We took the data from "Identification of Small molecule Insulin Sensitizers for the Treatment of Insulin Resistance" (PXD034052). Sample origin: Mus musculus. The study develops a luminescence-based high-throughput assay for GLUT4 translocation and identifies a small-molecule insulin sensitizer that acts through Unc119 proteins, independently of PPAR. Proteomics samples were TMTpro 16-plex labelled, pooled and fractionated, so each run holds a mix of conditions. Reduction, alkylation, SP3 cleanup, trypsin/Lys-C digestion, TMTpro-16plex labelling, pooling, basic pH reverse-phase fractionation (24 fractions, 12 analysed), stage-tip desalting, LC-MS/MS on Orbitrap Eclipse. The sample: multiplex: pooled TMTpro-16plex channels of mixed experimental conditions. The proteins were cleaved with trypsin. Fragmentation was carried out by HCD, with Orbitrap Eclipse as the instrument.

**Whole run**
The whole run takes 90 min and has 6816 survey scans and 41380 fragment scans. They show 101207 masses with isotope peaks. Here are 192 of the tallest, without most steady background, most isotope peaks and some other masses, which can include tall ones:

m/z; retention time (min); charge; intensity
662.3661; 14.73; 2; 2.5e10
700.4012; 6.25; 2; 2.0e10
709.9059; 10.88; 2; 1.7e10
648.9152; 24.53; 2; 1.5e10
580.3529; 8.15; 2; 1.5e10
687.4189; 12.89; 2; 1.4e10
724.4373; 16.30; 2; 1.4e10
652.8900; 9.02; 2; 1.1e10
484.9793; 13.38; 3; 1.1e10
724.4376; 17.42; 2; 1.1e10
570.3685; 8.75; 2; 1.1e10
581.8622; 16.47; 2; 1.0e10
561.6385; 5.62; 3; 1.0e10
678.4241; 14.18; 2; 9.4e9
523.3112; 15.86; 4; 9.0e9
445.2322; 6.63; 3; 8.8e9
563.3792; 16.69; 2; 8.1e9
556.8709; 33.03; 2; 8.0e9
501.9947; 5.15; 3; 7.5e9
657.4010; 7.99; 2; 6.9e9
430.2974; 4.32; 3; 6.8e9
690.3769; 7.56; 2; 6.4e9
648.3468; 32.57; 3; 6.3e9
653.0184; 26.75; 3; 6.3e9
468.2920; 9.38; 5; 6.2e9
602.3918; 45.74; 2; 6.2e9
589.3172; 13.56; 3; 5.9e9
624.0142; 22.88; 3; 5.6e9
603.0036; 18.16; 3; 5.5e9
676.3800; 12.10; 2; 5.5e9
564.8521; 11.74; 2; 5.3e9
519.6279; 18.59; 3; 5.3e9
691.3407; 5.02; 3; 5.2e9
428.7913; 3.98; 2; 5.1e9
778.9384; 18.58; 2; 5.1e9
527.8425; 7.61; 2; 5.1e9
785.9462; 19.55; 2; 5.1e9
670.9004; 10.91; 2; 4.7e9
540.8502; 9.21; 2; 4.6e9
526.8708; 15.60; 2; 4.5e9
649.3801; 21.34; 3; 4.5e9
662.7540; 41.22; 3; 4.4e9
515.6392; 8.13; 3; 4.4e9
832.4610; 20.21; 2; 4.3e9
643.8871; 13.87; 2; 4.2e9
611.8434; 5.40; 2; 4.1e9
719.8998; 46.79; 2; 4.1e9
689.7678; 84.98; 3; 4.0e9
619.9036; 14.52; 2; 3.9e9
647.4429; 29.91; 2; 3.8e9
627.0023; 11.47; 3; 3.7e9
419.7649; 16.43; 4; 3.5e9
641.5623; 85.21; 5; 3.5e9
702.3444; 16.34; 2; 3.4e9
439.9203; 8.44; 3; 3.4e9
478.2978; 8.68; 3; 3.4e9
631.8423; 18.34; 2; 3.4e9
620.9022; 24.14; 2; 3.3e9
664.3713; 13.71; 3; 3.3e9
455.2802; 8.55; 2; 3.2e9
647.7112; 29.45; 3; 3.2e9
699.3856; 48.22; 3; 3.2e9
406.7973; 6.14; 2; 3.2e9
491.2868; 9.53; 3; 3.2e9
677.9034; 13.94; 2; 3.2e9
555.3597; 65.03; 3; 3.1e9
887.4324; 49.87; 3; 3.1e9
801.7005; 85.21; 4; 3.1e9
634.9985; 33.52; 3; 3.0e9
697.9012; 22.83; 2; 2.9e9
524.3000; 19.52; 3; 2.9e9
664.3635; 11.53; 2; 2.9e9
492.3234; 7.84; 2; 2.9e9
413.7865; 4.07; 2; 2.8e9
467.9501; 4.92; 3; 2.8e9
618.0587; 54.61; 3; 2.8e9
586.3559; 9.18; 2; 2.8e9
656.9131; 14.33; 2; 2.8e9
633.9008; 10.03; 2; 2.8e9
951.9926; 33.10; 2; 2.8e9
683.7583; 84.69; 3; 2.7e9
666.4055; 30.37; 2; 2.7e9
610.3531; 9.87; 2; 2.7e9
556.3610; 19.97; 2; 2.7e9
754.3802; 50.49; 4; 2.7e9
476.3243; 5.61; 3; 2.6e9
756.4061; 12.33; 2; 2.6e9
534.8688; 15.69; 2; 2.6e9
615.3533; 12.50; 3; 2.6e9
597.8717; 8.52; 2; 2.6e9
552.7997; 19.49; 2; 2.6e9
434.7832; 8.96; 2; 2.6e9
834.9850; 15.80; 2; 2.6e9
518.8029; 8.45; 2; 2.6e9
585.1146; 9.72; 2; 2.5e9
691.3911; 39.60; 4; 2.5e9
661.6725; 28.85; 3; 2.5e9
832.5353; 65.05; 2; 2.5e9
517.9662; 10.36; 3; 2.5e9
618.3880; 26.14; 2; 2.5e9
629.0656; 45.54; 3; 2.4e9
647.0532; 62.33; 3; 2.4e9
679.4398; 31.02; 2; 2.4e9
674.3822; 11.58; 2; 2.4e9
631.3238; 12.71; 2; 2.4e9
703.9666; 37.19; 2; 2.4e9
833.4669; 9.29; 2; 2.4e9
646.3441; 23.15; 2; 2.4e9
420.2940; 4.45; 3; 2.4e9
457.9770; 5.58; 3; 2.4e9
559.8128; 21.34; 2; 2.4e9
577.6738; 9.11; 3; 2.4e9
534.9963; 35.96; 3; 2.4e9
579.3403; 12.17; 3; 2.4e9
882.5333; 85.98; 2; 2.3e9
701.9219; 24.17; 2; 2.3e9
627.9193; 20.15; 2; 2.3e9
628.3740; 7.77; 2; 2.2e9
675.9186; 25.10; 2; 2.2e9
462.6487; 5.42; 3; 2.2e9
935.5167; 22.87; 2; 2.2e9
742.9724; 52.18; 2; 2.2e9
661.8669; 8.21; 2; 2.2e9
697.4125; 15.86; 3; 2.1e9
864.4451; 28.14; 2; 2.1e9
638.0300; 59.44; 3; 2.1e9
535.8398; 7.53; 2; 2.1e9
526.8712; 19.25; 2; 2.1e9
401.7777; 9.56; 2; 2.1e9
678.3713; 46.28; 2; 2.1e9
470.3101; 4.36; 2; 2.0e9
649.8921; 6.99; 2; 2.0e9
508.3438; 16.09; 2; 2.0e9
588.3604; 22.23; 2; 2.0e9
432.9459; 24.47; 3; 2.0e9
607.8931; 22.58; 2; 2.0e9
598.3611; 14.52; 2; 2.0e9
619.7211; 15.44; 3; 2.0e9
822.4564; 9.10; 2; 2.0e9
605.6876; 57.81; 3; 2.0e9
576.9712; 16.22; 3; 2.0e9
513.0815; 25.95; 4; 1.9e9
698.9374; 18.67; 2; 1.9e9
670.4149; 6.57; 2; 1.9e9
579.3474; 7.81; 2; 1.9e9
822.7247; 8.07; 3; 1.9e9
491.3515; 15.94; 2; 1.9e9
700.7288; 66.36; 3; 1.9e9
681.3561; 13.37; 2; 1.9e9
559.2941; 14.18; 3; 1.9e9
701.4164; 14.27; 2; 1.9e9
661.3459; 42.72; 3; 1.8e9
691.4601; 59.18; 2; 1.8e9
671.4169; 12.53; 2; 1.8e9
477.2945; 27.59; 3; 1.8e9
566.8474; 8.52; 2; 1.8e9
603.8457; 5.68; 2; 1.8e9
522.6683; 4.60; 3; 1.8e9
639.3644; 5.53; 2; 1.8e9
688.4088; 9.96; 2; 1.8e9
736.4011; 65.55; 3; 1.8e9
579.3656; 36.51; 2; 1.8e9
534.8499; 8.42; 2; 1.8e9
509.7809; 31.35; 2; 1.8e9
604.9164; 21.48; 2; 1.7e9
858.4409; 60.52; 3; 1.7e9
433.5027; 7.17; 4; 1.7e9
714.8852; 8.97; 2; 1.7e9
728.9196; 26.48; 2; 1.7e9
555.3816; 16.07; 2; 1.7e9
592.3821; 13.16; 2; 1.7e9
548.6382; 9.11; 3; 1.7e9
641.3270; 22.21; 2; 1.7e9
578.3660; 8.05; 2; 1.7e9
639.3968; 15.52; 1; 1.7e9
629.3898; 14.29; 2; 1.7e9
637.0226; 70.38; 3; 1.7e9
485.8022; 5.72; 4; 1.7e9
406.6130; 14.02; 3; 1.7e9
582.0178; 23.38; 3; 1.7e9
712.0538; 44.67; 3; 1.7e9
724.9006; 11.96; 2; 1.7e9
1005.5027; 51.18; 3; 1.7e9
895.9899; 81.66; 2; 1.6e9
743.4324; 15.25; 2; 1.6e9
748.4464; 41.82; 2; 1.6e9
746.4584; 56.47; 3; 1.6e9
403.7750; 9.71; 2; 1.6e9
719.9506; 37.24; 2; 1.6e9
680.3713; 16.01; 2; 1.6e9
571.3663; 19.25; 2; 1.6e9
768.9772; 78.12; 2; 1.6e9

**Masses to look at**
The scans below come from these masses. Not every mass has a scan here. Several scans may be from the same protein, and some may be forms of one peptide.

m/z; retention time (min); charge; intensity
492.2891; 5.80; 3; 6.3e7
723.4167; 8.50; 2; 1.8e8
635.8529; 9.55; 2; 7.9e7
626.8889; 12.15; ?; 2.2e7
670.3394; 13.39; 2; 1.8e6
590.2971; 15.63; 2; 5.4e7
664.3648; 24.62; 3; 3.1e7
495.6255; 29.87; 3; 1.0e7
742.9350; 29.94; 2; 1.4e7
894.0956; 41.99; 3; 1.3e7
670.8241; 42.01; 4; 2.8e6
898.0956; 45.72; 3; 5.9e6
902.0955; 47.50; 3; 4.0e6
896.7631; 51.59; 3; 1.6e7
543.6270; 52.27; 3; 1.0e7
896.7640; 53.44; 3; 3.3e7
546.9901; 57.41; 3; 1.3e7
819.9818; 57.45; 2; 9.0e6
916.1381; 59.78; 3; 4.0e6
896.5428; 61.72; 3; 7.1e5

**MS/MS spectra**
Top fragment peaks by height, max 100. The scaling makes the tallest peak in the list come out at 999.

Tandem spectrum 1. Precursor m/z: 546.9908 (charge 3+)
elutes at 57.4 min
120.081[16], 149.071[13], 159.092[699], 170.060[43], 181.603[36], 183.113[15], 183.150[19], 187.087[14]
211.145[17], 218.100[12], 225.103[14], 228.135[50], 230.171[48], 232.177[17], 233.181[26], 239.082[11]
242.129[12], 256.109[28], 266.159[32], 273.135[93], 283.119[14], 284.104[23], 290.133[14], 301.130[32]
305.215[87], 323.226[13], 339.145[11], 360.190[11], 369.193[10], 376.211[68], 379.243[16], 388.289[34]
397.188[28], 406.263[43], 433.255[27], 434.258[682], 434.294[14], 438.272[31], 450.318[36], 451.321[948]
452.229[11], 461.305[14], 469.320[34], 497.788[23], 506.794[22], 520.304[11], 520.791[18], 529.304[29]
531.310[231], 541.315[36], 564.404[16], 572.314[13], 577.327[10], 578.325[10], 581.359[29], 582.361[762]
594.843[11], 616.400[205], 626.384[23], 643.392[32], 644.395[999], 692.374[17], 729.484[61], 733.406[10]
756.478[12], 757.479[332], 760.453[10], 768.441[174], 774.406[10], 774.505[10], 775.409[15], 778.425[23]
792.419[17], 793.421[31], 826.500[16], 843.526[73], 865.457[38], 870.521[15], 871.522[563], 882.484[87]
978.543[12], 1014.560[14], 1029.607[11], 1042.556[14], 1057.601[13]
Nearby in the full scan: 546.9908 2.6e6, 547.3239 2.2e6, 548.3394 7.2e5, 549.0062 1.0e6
Potential peptides:
1) (tmtpro)-EPLLNWMK(tmtpro) (very high)
From: Endoplasmin (Hsp90b1, P08113)
Identified fragments: 451.321: y1; 582.361: y2; 768.441: y3; 882.484: y4; 434.258: b1; 531.310: b2; 644.395: b3; 757.479: b4; 871.522: b5; 1057.601: b6; 434.294: y1-NH3; 376.211: y3-NH3++; 865.457: y4-NH3; 978.543: y5-NH3; 594.843: y7-NH3++; 626.384: b3-H2O; 406.263: a1; 616.400: a3; 729.484: a4; 843.526: a5; 1029.607: a6; 541.315: parent-NH3+++; 183.150: int. PL-CO; 211.145: int. PL; 228.135: int. LN; 273.135: int. NW-CO; 301.130: int. NW; 438.272: int. PLLN; 159.092: immonium W; 305.215: cleaved tag

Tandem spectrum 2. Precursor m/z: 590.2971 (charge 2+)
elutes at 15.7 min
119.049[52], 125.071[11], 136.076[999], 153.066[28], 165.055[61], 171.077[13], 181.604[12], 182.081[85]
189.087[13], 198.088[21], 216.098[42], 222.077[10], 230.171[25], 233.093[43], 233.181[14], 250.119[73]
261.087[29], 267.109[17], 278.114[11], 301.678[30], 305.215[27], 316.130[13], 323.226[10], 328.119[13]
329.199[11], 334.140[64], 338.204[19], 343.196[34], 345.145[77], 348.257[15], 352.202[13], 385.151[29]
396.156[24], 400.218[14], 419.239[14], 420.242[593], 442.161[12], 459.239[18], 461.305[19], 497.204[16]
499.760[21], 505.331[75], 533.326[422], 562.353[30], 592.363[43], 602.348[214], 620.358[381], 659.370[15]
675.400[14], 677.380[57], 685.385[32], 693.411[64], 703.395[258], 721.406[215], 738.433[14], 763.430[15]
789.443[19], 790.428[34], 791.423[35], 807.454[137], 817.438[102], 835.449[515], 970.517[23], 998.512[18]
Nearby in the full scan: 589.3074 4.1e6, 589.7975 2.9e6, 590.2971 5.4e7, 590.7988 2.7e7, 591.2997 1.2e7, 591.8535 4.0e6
Potential peptides:
1) (tmtpro)-DISTNYY (very high)
From: Endoplasmin (Hsp90b1, P08113)
Identified fragments: 182.081: y1; 345.145: y2; 420.242: b1; 533.326: b2; 620.358: b3; 721.406: b4; 835.449: b5; 998.512: b6; 442.161: y3-NH3; 602.348: b3-H2O; 703.395: b4-H2O; 817.438: b5-H2O; 505.331: a2; 592.363: a3; 693.411: a4; 807.454: a5; 970.517: a6; 171.077: int. ST-H2O; 189.087: int. ST; 198.088: int. TN-H2O; 216.098: int. TN; 250.119: int. NY-CO; 278.114: int. NY; 136.076: immonium Y; 305.215: cleaved tag

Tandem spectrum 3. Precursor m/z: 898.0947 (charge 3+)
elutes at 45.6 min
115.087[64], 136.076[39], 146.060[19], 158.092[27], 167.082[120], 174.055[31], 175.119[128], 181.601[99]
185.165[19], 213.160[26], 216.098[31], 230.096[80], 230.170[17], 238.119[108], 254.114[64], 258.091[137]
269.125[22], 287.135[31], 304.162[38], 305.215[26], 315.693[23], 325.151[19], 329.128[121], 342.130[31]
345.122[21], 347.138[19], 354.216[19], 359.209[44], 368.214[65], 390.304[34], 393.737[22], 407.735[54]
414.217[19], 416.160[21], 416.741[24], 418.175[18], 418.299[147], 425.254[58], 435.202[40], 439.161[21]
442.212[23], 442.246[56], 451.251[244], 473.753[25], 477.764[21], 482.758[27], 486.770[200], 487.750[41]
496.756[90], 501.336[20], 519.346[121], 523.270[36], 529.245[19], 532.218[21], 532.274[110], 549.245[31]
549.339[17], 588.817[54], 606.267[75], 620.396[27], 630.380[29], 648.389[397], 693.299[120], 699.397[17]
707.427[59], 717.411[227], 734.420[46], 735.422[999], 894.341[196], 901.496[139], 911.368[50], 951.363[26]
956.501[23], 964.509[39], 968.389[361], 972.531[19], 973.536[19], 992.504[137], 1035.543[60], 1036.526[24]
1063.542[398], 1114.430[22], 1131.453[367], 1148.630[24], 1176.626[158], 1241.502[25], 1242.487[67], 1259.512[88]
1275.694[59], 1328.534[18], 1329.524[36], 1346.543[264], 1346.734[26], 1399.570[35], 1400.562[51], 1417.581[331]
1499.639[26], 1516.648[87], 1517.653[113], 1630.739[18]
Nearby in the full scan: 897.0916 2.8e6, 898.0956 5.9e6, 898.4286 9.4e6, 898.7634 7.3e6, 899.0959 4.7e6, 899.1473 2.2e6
Potential peptides:
1) (tmtpro)-LTESPC(cam)ALVASQYGW(diox)SGNMER (high)
From: Endoplasmin (Hsp90b1, P08113)
Identified fragments: 175.119: y1; 304.162: y2; 435.202: y3; 549.245: y4; 606.267: y5; 693.299: y6; 911.368: y7; 968.389: y8; 1131.453: y9; 1259.512: y10; 1346.543: y11; 1417.581: y12; 1516.648: y13; 418.299: b1; 519.346: b2; 648.389: b3; 735.422: b4; 992.504: b6; 1063.542: b7; 1176.626: b8; 1275.694: b9; 1346.734: b10; 158.092: y1-NH3; 287.135: y2-NH3; 418.175: y3-NH3; 532.218: y4-NH3; 894.341: y7-NH3; 951.363: y8-NH3; 1114.430: y9-NH3; 1241.502: y10-H2O; 1242.487: y10-NH3; 1328.534: y11-H2O; 1329.524: y11-NH3; 1399.570: y12-H2O; 1400.562: y12-NH3; 501.336: b2-H2O; 630.380: b3-H2O; 717.411: b4-H2O; 390.304: a1; 620.396: a3; 707.427: a4; 964.509: a6; 1035.543: a7; 1148.630: a8; 185.165: int. LV-CO; 213.160: int. LV; 216.098: int. SQ; 230.096: int. PC(cam)-CO; 258.091: int. PC(cam); 329.128: int. PC(cam)A; 345.122: int. SPC(cam); 416.160: int. SPC(cam)A; 439.161: int. YGW(diox); 442.212: int. PC(cam)AL; 136.076: immonium Y; 305.215: cleaved tag; 1517.653: y13 isotope

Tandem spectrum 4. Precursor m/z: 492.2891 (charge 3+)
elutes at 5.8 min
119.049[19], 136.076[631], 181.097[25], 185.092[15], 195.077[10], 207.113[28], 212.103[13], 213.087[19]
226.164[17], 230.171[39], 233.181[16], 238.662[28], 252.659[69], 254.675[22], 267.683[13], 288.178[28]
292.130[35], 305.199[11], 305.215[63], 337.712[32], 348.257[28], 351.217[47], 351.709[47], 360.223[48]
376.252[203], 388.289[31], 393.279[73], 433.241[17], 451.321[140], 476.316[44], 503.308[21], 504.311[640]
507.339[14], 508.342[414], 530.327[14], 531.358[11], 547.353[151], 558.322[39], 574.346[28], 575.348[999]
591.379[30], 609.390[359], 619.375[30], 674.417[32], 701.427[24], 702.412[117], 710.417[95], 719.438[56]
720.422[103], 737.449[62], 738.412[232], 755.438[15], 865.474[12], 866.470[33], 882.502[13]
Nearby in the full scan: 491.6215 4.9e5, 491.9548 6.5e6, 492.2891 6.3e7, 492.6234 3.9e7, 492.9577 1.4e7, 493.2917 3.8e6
Potential peptides:
1) (tmtpro)-AQAYQTGK(tmtpro) (very high)
From: Endoplasmin (Hsp90b1, P08113)
Identified fragments: 451.321: y1; 226.164: y1++; 508.342: y2; 254.675: y2++; 609.390: y3; 305.199: y3++; 737.449: y4; 376.252: b1; 504.311: b2; 575.348: b3; 738.412: b4; 866.470: b5; 591.379: y3-H2O; 719.438: y4-H2O; 720.422: y4-NH3; 360.223: y4-H2O++; 882.502: y5-H2O; 558.322: b3-NH3; 348.257: a1; 476.316: a2; 547.353: a3; 710.417: a4; 292.130: int. YQ; 136.076: immonium Y; 305.215: cleaved tag

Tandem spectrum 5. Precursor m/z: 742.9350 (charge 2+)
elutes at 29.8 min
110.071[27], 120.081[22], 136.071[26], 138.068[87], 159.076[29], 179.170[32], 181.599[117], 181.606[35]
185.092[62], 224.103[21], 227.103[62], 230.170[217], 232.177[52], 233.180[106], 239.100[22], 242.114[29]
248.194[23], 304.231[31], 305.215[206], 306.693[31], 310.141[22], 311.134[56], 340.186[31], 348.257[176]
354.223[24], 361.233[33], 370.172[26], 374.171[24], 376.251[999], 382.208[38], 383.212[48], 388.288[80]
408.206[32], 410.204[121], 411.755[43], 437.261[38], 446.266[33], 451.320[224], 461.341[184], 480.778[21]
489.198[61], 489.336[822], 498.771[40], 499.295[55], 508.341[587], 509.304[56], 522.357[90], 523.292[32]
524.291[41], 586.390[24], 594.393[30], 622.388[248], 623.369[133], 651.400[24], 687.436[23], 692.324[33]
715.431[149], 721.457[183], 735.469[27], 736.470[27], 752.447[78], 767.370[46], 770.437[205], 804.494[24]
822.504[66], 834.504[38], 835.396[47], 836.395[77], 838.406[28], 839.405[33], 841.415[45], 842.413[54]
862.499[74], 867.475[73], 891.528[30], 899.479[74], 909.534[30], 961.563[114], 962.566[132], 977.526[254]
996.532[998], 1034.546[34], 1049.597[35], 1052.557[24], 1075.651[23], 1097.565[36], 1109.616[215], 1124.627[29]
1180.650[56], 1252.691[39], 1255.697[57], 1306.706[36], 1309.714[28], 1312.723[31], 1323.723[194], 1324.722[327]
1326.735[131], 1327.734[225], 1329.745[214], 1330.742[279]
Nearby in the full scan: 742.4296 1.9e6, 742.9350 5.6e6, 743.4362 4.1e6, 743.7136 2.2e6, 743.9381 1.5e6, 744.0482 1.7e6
Potential peptides:
1) (tmtpro)-ALPEFDGK(tmtpro) (very high)
From: Endoplasmin (Hsp90b1, P08113)
Identified fragments: 451.320: y1; 508.341: y2; 623.369: y3; 770.437: y4; 899.479: y5; 996.532: y6; 498.771: y6++; 1109.616: y7; 376.251: b1; 489.336: b2; 586.390: b3; 715.431: b4; 862.499: b5; 977.526: b6; 1034.546: b7; 348.257: a1; 461.341: a2; 687.436: a4; 834.504: a5; 227.103: int. PE; 340.186: int. LPE; 374.171: int. PEF; 489.198: int. PEFD; 120.081: immonium F; 305.215: cleaved tag

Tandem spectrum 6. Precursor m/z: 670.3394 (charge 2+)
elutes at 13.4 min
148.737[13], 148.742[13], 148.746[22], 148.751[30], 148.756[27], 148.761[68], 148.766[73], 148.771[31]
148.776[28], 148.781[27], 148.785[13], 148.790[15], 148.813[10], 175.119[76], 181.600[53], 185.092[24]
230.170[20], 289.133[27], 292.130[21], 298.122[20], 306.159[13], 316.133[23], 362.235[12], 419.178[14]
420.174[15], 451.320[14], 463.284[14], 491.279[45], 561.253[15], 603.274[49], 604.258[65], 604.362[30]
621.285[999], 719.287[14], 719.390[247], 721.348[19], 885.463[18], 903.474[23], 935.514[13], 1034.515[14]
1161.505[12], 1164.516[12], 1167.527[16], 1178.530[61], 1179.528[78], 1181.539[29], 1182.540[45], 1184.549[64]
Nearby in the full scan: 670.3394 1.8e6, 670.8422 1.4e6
Potential peptides:
1) (tmtpro)-GEIDPSMMR (very high)
From: Voltage-dependent calcium channel subunit alpha-2/delta-1 (Cacna2d1, O08532)
Identified fragments: 175.119: y1; 306.159: y2; 621.285: y5; 362.235: b1; 491.279: b2; 604.362: b3; 719.390: b4; 903.474: b6; 1034.515: b7; 289.133: y2-NH3; 420.174: y3-NH3; 603.274: y5-H2O; 604.258: y5-NH3; 719.287: y6-NH3; 885.463: b6-H2O; 463.284: a2; 185.092: int. PS; 298.122: int. PSM-H2O; 316.133: int. PSM

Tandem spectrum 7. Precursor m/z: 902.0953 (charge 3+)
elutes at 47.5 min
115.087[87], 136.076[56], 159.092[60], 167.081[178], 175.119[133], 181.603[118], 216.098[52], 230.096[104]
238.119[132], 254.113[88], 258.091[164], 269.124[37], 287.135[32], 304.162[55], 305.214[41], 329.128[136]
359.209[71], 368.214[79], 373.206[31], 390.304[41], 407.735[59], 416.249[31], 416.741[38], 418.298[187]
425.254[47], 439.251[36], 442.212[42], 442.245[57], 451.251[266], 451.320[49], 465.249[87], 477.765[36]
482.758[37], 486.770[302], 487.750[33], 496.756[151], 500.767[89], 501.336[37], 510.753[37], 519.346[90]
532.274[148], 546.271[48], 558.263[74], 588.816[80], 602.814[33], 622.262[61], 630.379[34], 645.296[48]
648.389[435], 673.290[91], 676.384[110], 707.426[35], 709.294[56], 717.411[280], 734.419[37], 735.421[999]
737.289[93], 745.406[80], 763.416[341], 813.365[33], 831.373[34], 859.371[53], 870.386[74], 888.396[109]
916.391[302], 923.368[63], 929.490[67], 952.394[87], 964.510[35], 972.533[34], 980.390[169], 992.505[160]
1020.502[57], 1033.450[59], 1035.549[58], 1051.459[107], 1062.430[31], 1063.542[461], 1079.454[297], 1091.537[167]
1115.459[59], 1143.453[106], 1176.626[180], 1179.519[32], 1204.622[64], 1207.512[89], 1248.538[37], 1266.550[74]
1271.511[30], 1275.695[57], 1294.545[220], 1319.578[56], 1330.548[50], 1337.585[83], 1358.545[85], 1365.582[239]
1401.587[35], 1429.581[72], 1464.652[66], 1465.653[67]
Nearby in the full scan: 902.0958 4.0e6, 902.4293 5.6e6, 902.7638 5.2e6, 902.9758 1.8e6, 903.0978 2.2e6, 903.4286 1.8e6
Relative to scan 3, this peptide measures about 12.00 Da heavier. Recurring here: scan 3's b3, b4, b6, b7, b8, b9, y1 and y2. Shifted by that mass: that scan's y7 to 923.368, y8 to 980.390, y9 to 1143.453, y10 to 1271.511, y11 to 1358.545.
Potential peptides:
1) (tmtpro)-LTESPC(cam)ALVASQYGWS(fo)GNM(ox)ER (high)
From: Endoplasmin (Hsp90b1, P08113)
Identified fragments: 175.119: y1; 304.162: y2; 622.262: y5; 737.289: y6; 923.368: y7; 980.390: y8; 1143.453: y9; 1271.511: y10; 1358.545: y11; 1429.581: y12; 418.298: b1; 519.346: b2; 648.389: b3; 735.421: b4; 992.505: b6; 1063.542: b7; 1176.626: b8; 1275.695: b9; 287.135: y2-NH3; 558.263: y5-CH4SO; 673.290: y6-CH4SO; 859.371: y7-CH4SO; 916.391: y8-CH4SO; 1079.454: y9-CH4SO; 1207.512: y10-CH4SO; 1294.545: y11-CH4SO; 1365.582: y12-CH4SO; 1464.652: y13-CH4SO; 501.336: b2-H2O; 630.379: b3-H2O; 717.411: b4-H2O; 390.304: a1; 707.426: a4; 964.510: a6; 1035.549: a7; 329.128: int. PC(cam)A; 442.212: int. PC(cam)AL; 136.076: immonium Y; 159.092: immonium W; 305.214: cleaved tag; 1465.653: y13-CH4SO isotope

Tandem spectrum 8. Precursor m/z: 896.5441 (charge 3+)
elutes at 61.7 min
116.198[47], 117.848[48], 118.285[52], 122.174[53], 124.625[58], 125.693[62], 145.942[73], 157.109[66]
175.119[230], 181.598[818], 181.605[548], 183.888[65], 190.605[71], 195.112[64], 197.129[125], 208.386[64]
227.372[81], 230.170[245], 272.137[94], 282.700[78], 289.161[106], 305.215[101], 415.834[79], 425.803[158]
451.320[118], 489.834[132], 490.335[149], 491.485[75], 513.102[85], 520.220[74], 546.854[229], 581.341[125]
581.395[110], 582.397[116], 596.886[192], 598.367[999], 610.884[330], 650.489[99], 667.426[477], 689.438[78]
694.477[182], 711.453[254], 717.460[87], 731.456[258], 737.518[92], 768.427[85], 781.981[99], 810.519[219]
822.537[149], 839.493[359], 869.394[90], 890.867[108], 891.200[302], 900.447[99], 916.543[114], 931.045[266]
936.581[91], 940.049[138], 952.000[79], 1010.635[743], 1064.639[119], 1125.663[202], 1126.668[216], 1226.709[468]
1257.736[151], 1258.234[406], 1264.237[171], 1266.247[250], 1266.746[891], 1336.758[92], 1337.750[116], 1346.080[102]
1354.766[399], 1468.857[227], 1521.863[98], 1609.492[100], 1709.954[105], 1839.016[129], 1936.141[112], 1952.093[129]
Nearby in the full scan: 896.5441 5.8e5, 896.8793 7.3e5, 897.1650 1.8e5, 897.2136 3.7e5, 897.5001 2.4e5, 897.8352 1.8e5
Potential peptides:
1) (tmtpro)-K(tmtpro)LQNQLQTDLSVIPVINR (very high)
From: Aminopeptidase N (Anpep, P97449)
Identified fragments: 175.119: y1; 289.161: y2; 598.367: y5; 711.453: y6; 810.519: y7; 1010.635: y9; 1125.663: y10; 1226.709: y11; 1354.766: y12; 1709.954: y15; 737.518: b1; 425.803: b2++; 489.834: b3++; 546.854: b4++; 610.884: b5++; 667.426: b6++; 731.456: b7++; 781.981: b8++; 839.493: b9++; 157.109: y1-H2O; 272.137: y2-NH3; 581.341: y5-NH3; 1336.758: y12-H2O; 1337.750: y12-NH3; 931.045: b11-NH3++; 890.867: parent-NH3+++; 197.129: int. PV; 305.215: cleaved tag; 490.335: b3++ isotope; 891.200: parent-NH3+++ isotope; 1126.668: y10 isotope

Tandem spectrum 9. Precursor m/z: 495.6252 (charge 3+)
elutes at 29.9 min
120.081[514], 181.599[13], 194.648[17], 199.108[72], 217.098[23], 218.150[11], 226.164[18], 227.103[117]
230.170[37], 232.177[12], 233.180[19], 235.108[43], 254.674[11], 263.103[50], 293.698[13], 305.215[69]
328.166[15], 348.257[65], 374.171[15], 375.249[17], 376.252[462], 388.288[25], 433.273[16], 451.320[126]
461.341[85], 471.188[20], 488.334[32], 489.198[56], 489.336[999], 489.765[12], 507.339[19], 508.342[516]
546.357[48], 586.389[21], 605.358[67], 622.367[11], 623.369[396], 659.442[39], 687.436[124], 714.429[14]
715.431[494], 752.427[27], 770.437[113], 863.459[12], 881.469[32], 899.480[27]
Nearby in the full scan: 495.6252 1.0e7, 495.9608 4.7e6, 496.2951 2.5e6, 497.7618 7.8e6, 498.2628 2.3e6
The same neutral mass as scan 5, in a different charge state and at about the same time. Recurring here: scan 5's b2, b3, b4, y1, y2, y3, y4 and y5.
Potential peptides:
1) (tmtpro)-ALPEFDGK(tmtpro) (very high)
From: Endoplasmin (Hsp90b1, P08113)
Identified fragments: 451.320: y1; 226.164: y1++; 508.342: y2; 254.674: y2++; 623.369: y3; 770.437: y4; 899.480: y5; 376.252: b1; 489.336: b2; 586.389: b3; 715.431: b4; 605.358: y3-H2O; 752.427: y4-H2O; 881.469: y5-H2O; 489.765: y6-H2O++; 348.257: a1; 461.341: a2; 687.436: a4; 199.108: int. PE-CO; 227.103: int. PE; 235.108: int. FD-CO; 263.103: int. FD; 374.171: int. PEF; 489.198: int. PEFD; 120.081: immonium F; 305.215: cleaved tag

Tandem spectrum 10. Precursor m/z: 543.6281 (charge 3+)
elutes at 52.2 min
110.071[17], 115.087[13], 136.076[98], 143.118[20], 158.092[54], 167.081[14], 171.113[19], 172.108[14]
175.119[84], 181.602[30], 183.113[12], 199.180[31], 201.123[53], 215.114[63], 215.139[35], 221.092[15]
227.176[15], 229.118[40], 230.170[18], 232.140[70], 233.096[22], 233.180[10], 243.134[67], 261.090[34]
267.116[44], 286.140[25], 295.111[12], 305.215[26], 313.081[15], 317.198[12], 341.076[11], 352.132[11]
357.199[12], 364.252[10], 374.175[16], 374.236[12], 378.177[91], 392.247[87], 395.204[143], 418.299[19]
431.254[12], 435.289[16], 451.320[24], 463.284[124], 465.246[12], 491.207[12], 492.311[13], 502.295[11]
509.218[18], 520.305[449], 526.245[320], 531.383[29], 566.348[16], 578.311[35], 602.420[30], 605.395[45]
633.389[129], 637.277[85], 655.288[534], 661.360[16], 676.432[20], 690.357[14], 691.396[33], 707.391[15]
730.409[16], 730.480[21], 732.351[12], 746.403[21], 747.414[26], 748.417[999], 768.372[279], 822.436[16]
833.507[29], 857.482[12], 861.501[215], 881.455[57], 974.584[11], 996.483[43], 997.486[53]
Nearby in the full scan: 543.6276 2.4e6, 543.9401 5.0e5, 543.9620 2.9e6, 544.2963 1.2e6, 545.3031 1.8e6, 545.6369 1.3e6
Potential peptides: no confident match

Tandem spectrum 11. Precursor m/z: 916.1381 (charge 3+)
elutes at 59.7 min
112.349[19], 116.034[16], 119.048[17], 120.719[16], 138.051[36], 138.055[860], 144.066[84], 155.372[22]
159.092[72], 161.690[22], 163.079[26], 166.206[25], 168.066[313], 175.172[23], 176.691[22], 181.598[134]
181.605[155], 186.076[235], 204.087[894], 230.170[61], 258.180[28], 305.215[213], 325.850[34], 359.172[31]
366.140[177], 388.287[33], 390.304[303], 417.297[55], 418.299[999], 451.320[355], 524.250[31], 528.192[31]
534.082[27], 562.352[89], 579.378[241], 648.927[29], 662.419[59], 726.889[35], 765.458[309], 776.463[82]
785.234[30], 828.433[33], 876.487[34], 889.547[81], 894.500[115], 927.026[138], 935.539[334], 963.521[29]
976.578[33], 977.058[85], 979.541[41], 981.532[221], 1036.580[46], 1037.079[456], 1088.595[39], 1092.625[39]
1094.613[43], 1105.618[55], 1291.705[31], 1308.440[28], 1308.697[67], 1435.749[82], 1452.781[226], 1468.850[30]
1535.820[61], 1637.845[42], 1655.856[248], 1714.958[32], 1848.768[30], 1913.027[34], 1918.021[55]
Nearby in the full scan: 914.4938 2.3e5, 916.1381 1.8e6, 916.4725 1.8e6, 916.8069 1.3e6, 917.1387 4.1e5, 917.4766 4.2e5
Potential peptides:
1) (tmtpro)-IPFNLSEWQK(tmtpro) plus an N-glycan near 876 Da; its composition is open (high)
From: Beta-mannosidase (Manba, Q8K2I4)
Identified fragments: 451.320: y1; 579.378: y2; 765.458: y3; 894.500: y4; 981.532: y5; 1094.613: y6; 1452.781: y9; 726.889: y9++; 418.299: b1; 662.419: b3; 776.463: b4; 889.547: b5; 976.578: b6; 1105.618: b7; 1291.705: b8; 562.352: y2-NH3; 876.487: y4-H2O; 963.521: y5-H2O; 1435.749: y9-NH3; 1088.595: b7-NH3; 390.304: a1; 138.055: ox HexNAc fragment; 144.066: ox HexNAc fragment; 168.066: ox HexNAc-2H2O; 186.076: ox HexNAc-H2O; 204.087: ox HexNAc; 366.140: ox HexHexNAc; 528.192: ox Hex2HexNAc; 935.539: Y0++; 1037.079: Y1++; 359.172: int. PFN; 159.092: immonium W; 305.215: cleaved tag

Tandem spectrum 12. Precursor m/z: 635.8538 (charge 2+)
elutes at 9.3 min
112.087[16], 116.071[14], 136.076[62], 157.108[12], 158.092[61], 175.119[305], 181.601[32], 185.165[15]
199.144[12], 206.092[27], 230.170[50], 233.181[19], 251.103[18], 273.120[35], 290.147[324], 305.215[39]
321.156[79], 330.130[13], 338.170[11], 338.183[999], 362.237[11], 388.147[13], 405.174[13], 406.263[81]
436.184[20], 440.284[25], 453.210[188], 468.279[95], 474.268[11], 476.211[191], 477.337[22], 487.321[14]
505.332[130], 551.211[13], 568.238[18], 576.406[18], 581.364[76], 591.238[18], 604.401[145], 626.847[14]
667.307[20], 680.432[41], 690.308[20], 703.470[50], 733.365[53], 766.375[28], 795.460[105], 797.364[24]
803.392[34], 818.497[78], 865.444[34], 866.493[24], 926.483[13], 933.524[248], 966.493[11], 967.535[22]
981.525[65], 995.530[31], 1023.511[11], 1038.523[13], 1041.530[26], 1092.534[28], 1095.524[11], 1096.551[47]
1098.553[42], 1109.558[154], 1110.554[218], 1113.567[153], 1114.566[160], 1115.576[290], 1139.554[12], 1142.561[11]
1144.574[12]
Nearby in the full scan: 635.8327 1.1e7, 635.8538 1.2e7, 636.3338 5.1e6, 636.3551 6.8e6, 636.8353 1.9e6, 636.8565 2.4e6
Potential peptides:
1) (tmtpro)-TVVVDDYR (very high)
From: WD repeat-containing protein 55 (Wdr55, Q9CX97)
Identified fragments: 175.119: y1; 338.183: y2; 453.210: y3; 568.238: y4; 667.307: y5; 766.375: y6; 865.444: y7; 406.263: b1; 505.332: b2; 604.401: b3; 703.470: b4; 818.497: b5; 933.524: b6; 157.108: y1-H2O; 158.092: y1-NH3; 321.156: y2-NH3; 436.184: y3-NH3; 551.211: y4-NH3; 487.321: b2-H2O; 477.337: a2; 576.406: a3; 626.847: parent-H2O++; 199.144: int. VV; 330.130: int. VDD; 112.087: immonium R-NH3; 136.076: immonium Y; 305.215: cleaved tag
Probably co-isolated: (tmtpro)-YIVDADDR (2+), giving 290.147: y2; 405.174: y3; 476.211: y4; 581.364: b2; 591.238: y5; 680.432: b3; 690.308: y6; 795.460: b4; 803.392: y7; 866.493: b5; 981.525: b6; 1096.551: b7

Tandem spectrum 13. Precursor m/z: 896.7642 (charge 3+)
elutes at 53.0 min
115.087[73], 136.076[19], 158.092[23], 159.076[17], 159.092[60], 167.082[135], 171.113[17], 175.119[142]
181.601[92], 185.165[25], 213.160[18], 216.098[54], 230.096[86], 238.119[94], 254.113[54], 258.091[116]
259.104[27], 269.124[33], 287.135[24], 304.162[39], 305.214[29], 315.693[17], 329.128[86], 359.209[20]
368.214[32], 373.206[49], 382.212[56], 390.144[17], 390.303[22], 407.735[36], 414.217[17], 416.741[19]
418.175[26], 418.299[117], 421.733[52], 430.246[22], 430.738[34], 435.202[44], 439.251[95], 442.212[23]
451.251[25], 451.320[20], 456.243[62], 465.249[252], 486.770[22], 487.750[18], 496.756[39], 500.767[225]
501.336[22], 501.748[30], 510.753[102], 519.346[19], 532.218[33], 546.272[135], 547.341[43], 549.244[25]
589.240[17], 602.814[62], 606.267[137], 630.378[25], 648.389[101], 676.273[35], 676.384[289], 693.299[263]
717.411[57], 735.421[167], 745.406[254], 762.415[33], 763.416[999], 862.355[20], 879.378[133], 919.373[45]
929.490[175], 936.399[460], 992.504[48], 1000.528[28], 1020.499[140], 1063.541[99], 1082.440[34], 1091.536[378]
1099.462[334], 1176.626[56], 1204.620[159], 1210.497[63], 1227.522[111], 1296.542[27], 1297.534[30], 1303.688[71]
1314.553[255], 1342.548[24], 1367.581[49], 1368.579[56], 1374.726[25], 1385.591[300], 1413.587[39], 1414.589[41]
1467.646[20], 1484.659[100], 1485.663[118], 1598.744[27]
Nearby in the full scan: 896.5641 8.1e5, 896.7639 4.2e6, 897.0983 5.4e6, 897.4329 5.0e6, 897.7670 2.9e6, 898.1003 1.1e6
Compared with scan 7, this peptide measures about 15.99 Da lighter. Recurring here: that scan's b1, b2, b3, y1 and y2. Shifted by that mass: that scan's y5 to 606.267.
Potential peptides:
1) (tmtpro)-LTES(fo)PC(cam)ALVASQYGWSGNMER (high)
From: Endoplasmin (Hsp90b1, P08113)
Identified fragments: 175.119: y1; 304.162: y2; 435.202: y3; 549.244: y4; 606.267: y5; 693.299: y6; 879.378: y7; 936.399: y8; 1099.462: y9; 1227.522: y10; 1314.553: y11; 1385.591: y12; 1484.659: y13; 418.299: b1; 519.346: b2; 648.389: b3; 763.416: b4; 1020.499: b6; 1091.536: b7; 1204.620: b8; 1303.688: b9; 1374.726: b10; 158.092: y1-NH3; 287.135: y2-NH3; 418.175: y3-NH3; 532.218: y4-NH3; 589.240: y5-NH3; 676.273: y6-NH3; 862.355: y7-NH3; 919.373: y8-NH3; 1082.440: y9-NH3; 1210.497: y10-NH3; 1296.542: y11-H2O; 1297.534: y11-NH3; 1367.581: y12-H2O; 501.336: b2-H2O; 630.378: b3-H2O; 745.406: b4-H2O; 390.303: a1; 735.421: a4; 992.504: a6; 1063.541: a7; 1176.626: a8; 159.076: int. AS; 171.113: int. VA; 185.165: int. LV-CO; 213.160: int. LV; 216.098: int. SQ; 230.096: int. PC(cam)-CO; 258.091: int. PC(cam); 259.104: int. SGN; 329.128: int. PC(cam)A; 390.144: int. SGNM; 442.212: int. PC(cam)AL; 136.076: immonium Y; 159.092: immonium W; 305.214: cleaved tag; 1368.579: y12-H2O isotope; 1485.663: y13 isotope

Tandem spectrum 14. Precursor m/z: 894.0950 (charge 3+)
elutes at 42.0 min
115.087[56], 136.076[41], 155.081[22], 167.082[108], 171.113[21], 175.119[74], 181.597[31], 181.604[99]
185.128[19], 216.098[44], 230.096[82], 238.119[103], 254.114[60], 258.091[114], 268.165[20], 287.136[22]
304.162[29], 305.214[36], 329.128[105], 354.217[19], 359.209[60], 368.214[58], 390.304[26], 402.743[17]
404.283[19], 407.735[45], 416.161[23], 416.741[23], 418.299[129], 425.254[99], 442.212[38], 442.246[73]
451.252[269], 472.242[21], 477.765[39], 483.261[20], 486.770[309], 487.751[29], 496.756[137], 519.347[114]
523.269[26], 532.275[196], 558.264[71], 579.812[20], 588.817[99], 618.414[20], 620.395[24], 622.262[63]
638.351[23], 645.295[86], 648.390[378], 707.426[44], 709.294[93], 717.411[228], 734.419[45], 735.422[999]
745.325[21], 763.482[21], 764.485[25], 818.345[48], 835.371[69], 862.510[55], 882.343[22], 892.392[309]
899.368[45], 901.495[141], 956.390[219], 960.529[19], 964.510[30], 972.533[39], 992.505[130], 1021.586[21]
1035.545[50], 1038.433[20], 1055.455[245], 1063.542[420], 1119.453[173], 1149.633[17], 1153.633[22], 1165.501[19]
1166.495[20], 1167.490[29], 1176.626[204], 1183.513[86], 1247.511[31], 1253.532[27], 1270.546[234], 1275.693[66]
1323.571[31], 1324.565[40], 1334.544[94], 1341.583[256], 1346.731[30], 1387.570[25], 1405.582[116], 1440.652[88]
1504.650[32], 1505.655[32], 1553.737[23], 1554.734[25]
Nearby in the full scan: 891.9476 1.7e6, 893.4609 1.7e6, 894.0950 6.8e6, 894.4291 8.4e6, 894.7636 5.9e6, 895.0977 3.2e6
Compared with scan 7, this peptide measures about 24.00 Da lighter. Shared peaks include scan 7's b4, b6, b7, b8, b9, y1, y2 and y5. Moved by the same mass: scan 7's y7 to 899.368, y8 to 956.390, y9 to 1119.453, y10 to 1247.511, y11 to 1334.544.
Potential peptides:
1) (tmtpro)-LTESPC(cam)ALVASQYGW(kyn)SGNM(ox)ER (high)
From: Endoplasmin (Hsp90b1, P08113)
Identified fragments: 175.119: y1; 304.162: y2; 622.262: y5; 709.294: y6; 899.368: y7; 956.390: y8; 1119.453: y9; 1247.511: y10; 1334.544: y11; 1405.582: y12; 1504.650: y13; 418.299: b1; 519.347: b2; 648.390: b3; 735.422: b4; 992.505: b6; 1063.542: b7; 1176.626: b8; 1275.693: b9; 1346.731: b10; 287.136: y2-NH3; 558.264: y5-CH4SO; 645.295: y6-CH4SO; 835.371: y7-CH4SO; 882.343: y7-NH3; 892.392: y8-CH4SO; 1055.455: y9-CH4SO; 1183.513: y10-CH4SO; 1270.546: y11-CH4SO; 1341.583: y12-CH4SO; 1387.570: y12-H2O; 1440.652: y13-CH4SO; 1553.737: y14-CH4SO; 717.411: b4-H2O; 390.304: a1; 620.395: a3; 707.426: a4; 964.510: a6; 1035.545: a7; 171.113: int. VA; 185.128: int. AL; 216.098: int. SQ; 230.096: int. PC(cam)-CO; 258.091: int. PC(cam); 329.128: int. PC(cam)A; 416.161: int. SPC(cam)A; 442.212: int. PC(cam)AL; 136.076: immonium Y; 305.214: cleaved tag; 1505.655: y13 isotope; 1554.734: y14-CH4SO isotope

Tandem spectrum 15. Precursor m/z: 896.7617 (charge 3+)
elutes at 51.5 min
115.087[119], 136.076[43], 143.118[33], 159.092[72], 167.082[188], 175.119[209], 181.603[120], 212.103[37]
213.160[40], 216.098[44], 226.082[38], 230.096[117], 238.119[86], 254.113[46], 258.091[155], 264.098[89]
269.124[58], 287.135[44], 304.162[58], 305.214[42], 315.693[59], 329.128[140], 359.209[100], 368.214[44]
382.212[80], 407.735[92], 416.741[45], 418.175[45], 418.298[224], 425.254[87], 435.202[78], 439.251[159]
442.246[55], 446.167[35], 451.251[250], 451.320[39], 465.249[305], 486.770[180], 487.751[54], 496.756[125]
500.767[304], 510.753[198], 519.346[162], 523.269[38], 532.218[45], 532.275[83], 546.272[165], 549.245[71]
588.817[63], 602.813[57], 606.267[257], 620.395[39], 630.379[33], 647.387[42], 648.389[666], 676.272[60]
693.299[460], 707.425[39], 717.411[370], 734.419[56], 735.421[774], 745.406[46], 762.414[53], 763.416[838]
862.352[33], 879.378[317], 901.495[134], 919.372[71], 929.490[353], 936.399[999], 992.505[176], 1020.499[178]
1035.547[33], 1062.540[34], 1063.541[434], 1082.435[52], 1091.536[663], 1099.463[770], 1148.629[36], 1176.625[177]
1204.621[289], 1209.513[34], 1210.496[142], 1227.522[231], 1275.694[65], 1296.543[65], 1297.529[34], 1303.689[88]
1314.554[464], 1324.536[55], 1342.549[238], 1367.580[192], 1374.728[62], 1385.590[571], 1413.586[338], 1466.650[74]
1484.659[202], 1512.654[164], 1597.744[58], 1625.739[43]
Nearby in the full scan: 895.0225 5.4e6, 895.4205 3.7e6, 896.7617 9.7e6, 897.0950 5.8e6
Same precursor as scan 13, but 2 min earlier. The peaks in common include scan 13's y6, y7, y8, y9, y10, y11, y12 and y13.
Potential peptides:
1) (tmtpro)-LTES(fo)PC(cam)ALVASQYGWSGNMER (low)
From: Endoplasmin (Hsp90b1, P08113), if the peptide is right
Identified fragments: 175.119: y1; 304.162: y2; 435.202: y3; 549.245: y4; 606.267: y5; 693.299: y6; 879.378: y7; 936.399: y8; 1099.463: y9; 1227.522: y10; 1314.554: y11; 1385.590: y12; 1484.659: y13; 1597.744: y14; 418.298: b1; 519.346: b2; 648.389: b3; 763.416: b4; 1020.499: b6; 1091.536: b7; 1204.621: b8; 1303.689: b9; 1374.728: b10; 287.135: y2-NH3; 418.175: y3-NH3; 532.218: y4-NH3; 676.272: y6-NH3; 862.352: y7-NH3; 919.372: y8-NH3; 1082.435: y9-NH3; 1209.513: y10-H2O; 1210.496: y10-NH3; 1296.543: y11-H2O; 1297.529: y11-NH3; 1367.580: y12-H2O; 1466.650: y13-H2O; 630.379: b3-H2O; 745.406: b4-H2O; 620.395: a3; 735.421: a4; 992.505: a6; 1063.541: a7; 1176.625: a8; 1275.694: a9; 213.160: int. LV; 216.098: int. SQ; 230.096: int. PC(cam)-CO; 258.091: int. PC(cam); 329.128: int. PC(cam)A; 136.076: immonium Y; 159.092: immonium W; 305.214: cleaved tag

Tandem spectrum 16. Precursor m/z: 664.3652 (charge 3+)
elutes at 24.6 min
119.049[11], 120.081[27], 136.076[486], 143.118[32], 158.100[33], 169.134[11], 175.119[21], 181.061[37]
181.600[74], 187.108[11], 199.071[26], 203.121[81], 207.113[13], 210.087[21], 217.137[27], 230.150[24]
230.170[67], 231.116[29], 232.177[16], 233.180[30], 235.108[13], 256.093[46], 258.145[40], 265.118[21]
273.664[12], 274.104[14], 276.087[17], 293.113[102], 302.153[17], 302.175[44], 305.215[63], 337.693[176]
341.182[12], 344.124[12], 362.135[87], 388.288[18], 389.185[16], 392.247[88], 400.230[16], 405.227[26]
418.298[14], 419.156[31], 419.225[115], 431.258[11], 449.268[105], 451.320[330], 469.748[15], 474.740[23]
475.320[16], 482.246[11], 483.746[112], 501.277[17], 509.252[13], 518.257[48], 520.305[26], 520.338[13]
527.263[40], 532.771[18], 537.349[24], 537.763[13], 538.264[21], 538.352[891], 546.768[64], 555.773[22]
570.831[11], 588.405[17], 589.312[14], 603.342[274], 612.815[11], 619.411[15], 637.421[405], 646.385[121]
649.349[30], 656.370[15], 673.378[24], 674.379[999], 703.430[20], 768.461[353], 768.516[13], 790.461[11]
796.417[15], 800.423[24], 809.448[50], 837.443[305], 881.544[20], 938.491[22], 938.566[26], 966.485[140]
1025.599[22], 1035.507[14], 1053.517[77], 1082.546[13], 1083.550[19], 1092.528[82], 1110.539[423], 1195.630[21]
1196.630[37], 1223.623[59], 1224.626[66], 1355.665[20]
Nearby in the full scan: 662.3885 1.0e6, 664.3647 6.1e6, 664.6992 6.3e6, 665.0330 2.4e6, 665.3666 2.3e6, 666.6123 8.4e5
Potential peptides:
1) (tmtpro)-SGPGAYESGIMVSK(tmtpro) (very high)
From: Voltage-dependent calcium channel subunit alpha-2/delta-1 (Cacna2d1, O08532)
Identified fragments: 451.320: y1; 538.352: y2; 637.421: y3; 768.461: y4; 881.544: y5; 938.566: y6; 1025.599: y7; 800.423: y13++; 392.247: b1; 449.268: b2; 603.342: b4; 674.379: b5; 837.443: b6; 966.485: b7; 1053.517: b8; 1110.539: b9; 1223.623: b10; 520.338: y2-H2O; 619.411: y3-H2O; 431.258: b2-H2O; 656.370: b5-H2O; 1035.507: b8-H2O; 1092.528: b9-H2O; 646.385: a5; 809.448: a6; 938.491: a7; 1082.546: a9; 1195.630: a10; 187.108: int. VS; 203.121: int. MV-CO; 207.113: int. AY-CO; 231.116: int. MV; 235.108: int. AY; 256.093: int. ESG-H2O; 258.145: int. SGI; 265.118: int. YE-CO; 274.104: int. ESG; 293.113: int. YE; 302.153: int. GIM; 389.185: int. PGAY; 136.076: immonium Y; 305.215: cleaved tag; 1224.626: b10 isotope

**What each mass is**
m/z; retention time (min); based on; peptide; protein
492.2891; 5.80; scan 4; (tmtpro)-AQAYQTGK(tmtpro); Hsp90b1
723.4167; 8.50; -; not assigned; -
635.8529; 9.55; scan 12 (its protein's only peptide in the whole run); (tmtpro)-TVVVDDYR; Wdr55 (rests on one peptide)
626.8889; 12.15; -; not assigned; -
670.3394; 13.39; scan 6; (tmtpro)-GEIDPSMMR; Cacna2d1
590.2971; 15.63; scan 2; (tmtpro)-DISTNYY; Hsp90b1
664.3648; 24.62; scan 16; (tmtpro)-SGPGAYESGIMVSK(tmtpro); Cacna2d1
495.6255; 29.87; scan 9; (tmtpro)-ALPEFDGK(tmtpro); Hsp90b1
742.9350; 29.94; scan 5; (tmtpro)-ALPEFDGK(tmtpro); Hsp90b1
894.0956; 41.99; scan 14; (tmtpro)-LTESPC(cam)ALVASQYGW(kyn)SGNM(ox)ER; Hsp90b1
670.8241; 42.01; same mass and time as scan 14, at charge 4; (tmtpro)-LTESPC(cam)ALVASQYGW(kyn)SGNM(ox)ER; Hsp90b1
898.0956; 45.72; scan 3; (tmtpro)-LTESPC(cam)ALVASQYGW(diox)SGNMER; Hsp90b1
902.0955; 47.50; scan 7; (tmtpro)-LTESPC(cam)ALVASQYGWS(fo)GNM(ox)ER; Hsp90b1
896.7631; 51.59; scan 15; (tmtpro)-LTES(fo)PC(cam)ALVASQYGWSGNMER (uncertain); Hsp90b1, if the peptide is right
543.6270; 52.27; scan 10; not assigned; -
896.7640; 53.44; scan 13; (tmtpro)-LTES(fo)PC(cam)ALVASQYGWSGNMER; Hsp90b1
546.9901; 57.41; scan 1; (tmtpro)-EPLLNWMK(tmtpro); Hsp90b1
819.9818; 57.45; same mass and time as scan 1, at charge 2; (tmtpro)-EPLLNWMK(tmtpro); Hsp90b1
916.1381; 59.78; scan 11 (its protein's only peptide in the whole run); (tmtpro)-IPFNLSEWQK(tmtpro) with an N-glycan of about 876 Da, composition not settled; Manba (rests on one peptide)
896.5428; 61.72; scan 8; (tmtpro)-K(tmtpro)LQNQLQTDLSVIPVINR; Anpep

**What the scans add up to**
- Scans 1, 2, 3, 4, 5, 7, 9, 13 and 14: 5 peptides of Endoplasmin (Hsp90b1, P08113). These scans cover residues 579-586, 616-623, 640-660 and 664-678 of its 802 residues. Scan 15 may belong here too.
- Scans 6 and 16: 2 peptides of Voltage-dependent calcium channel subunit alpha-2/delta-1 (Cacna2d1, O08532). These scans cover residues 783-796 and 876-884 of its 1103 residues.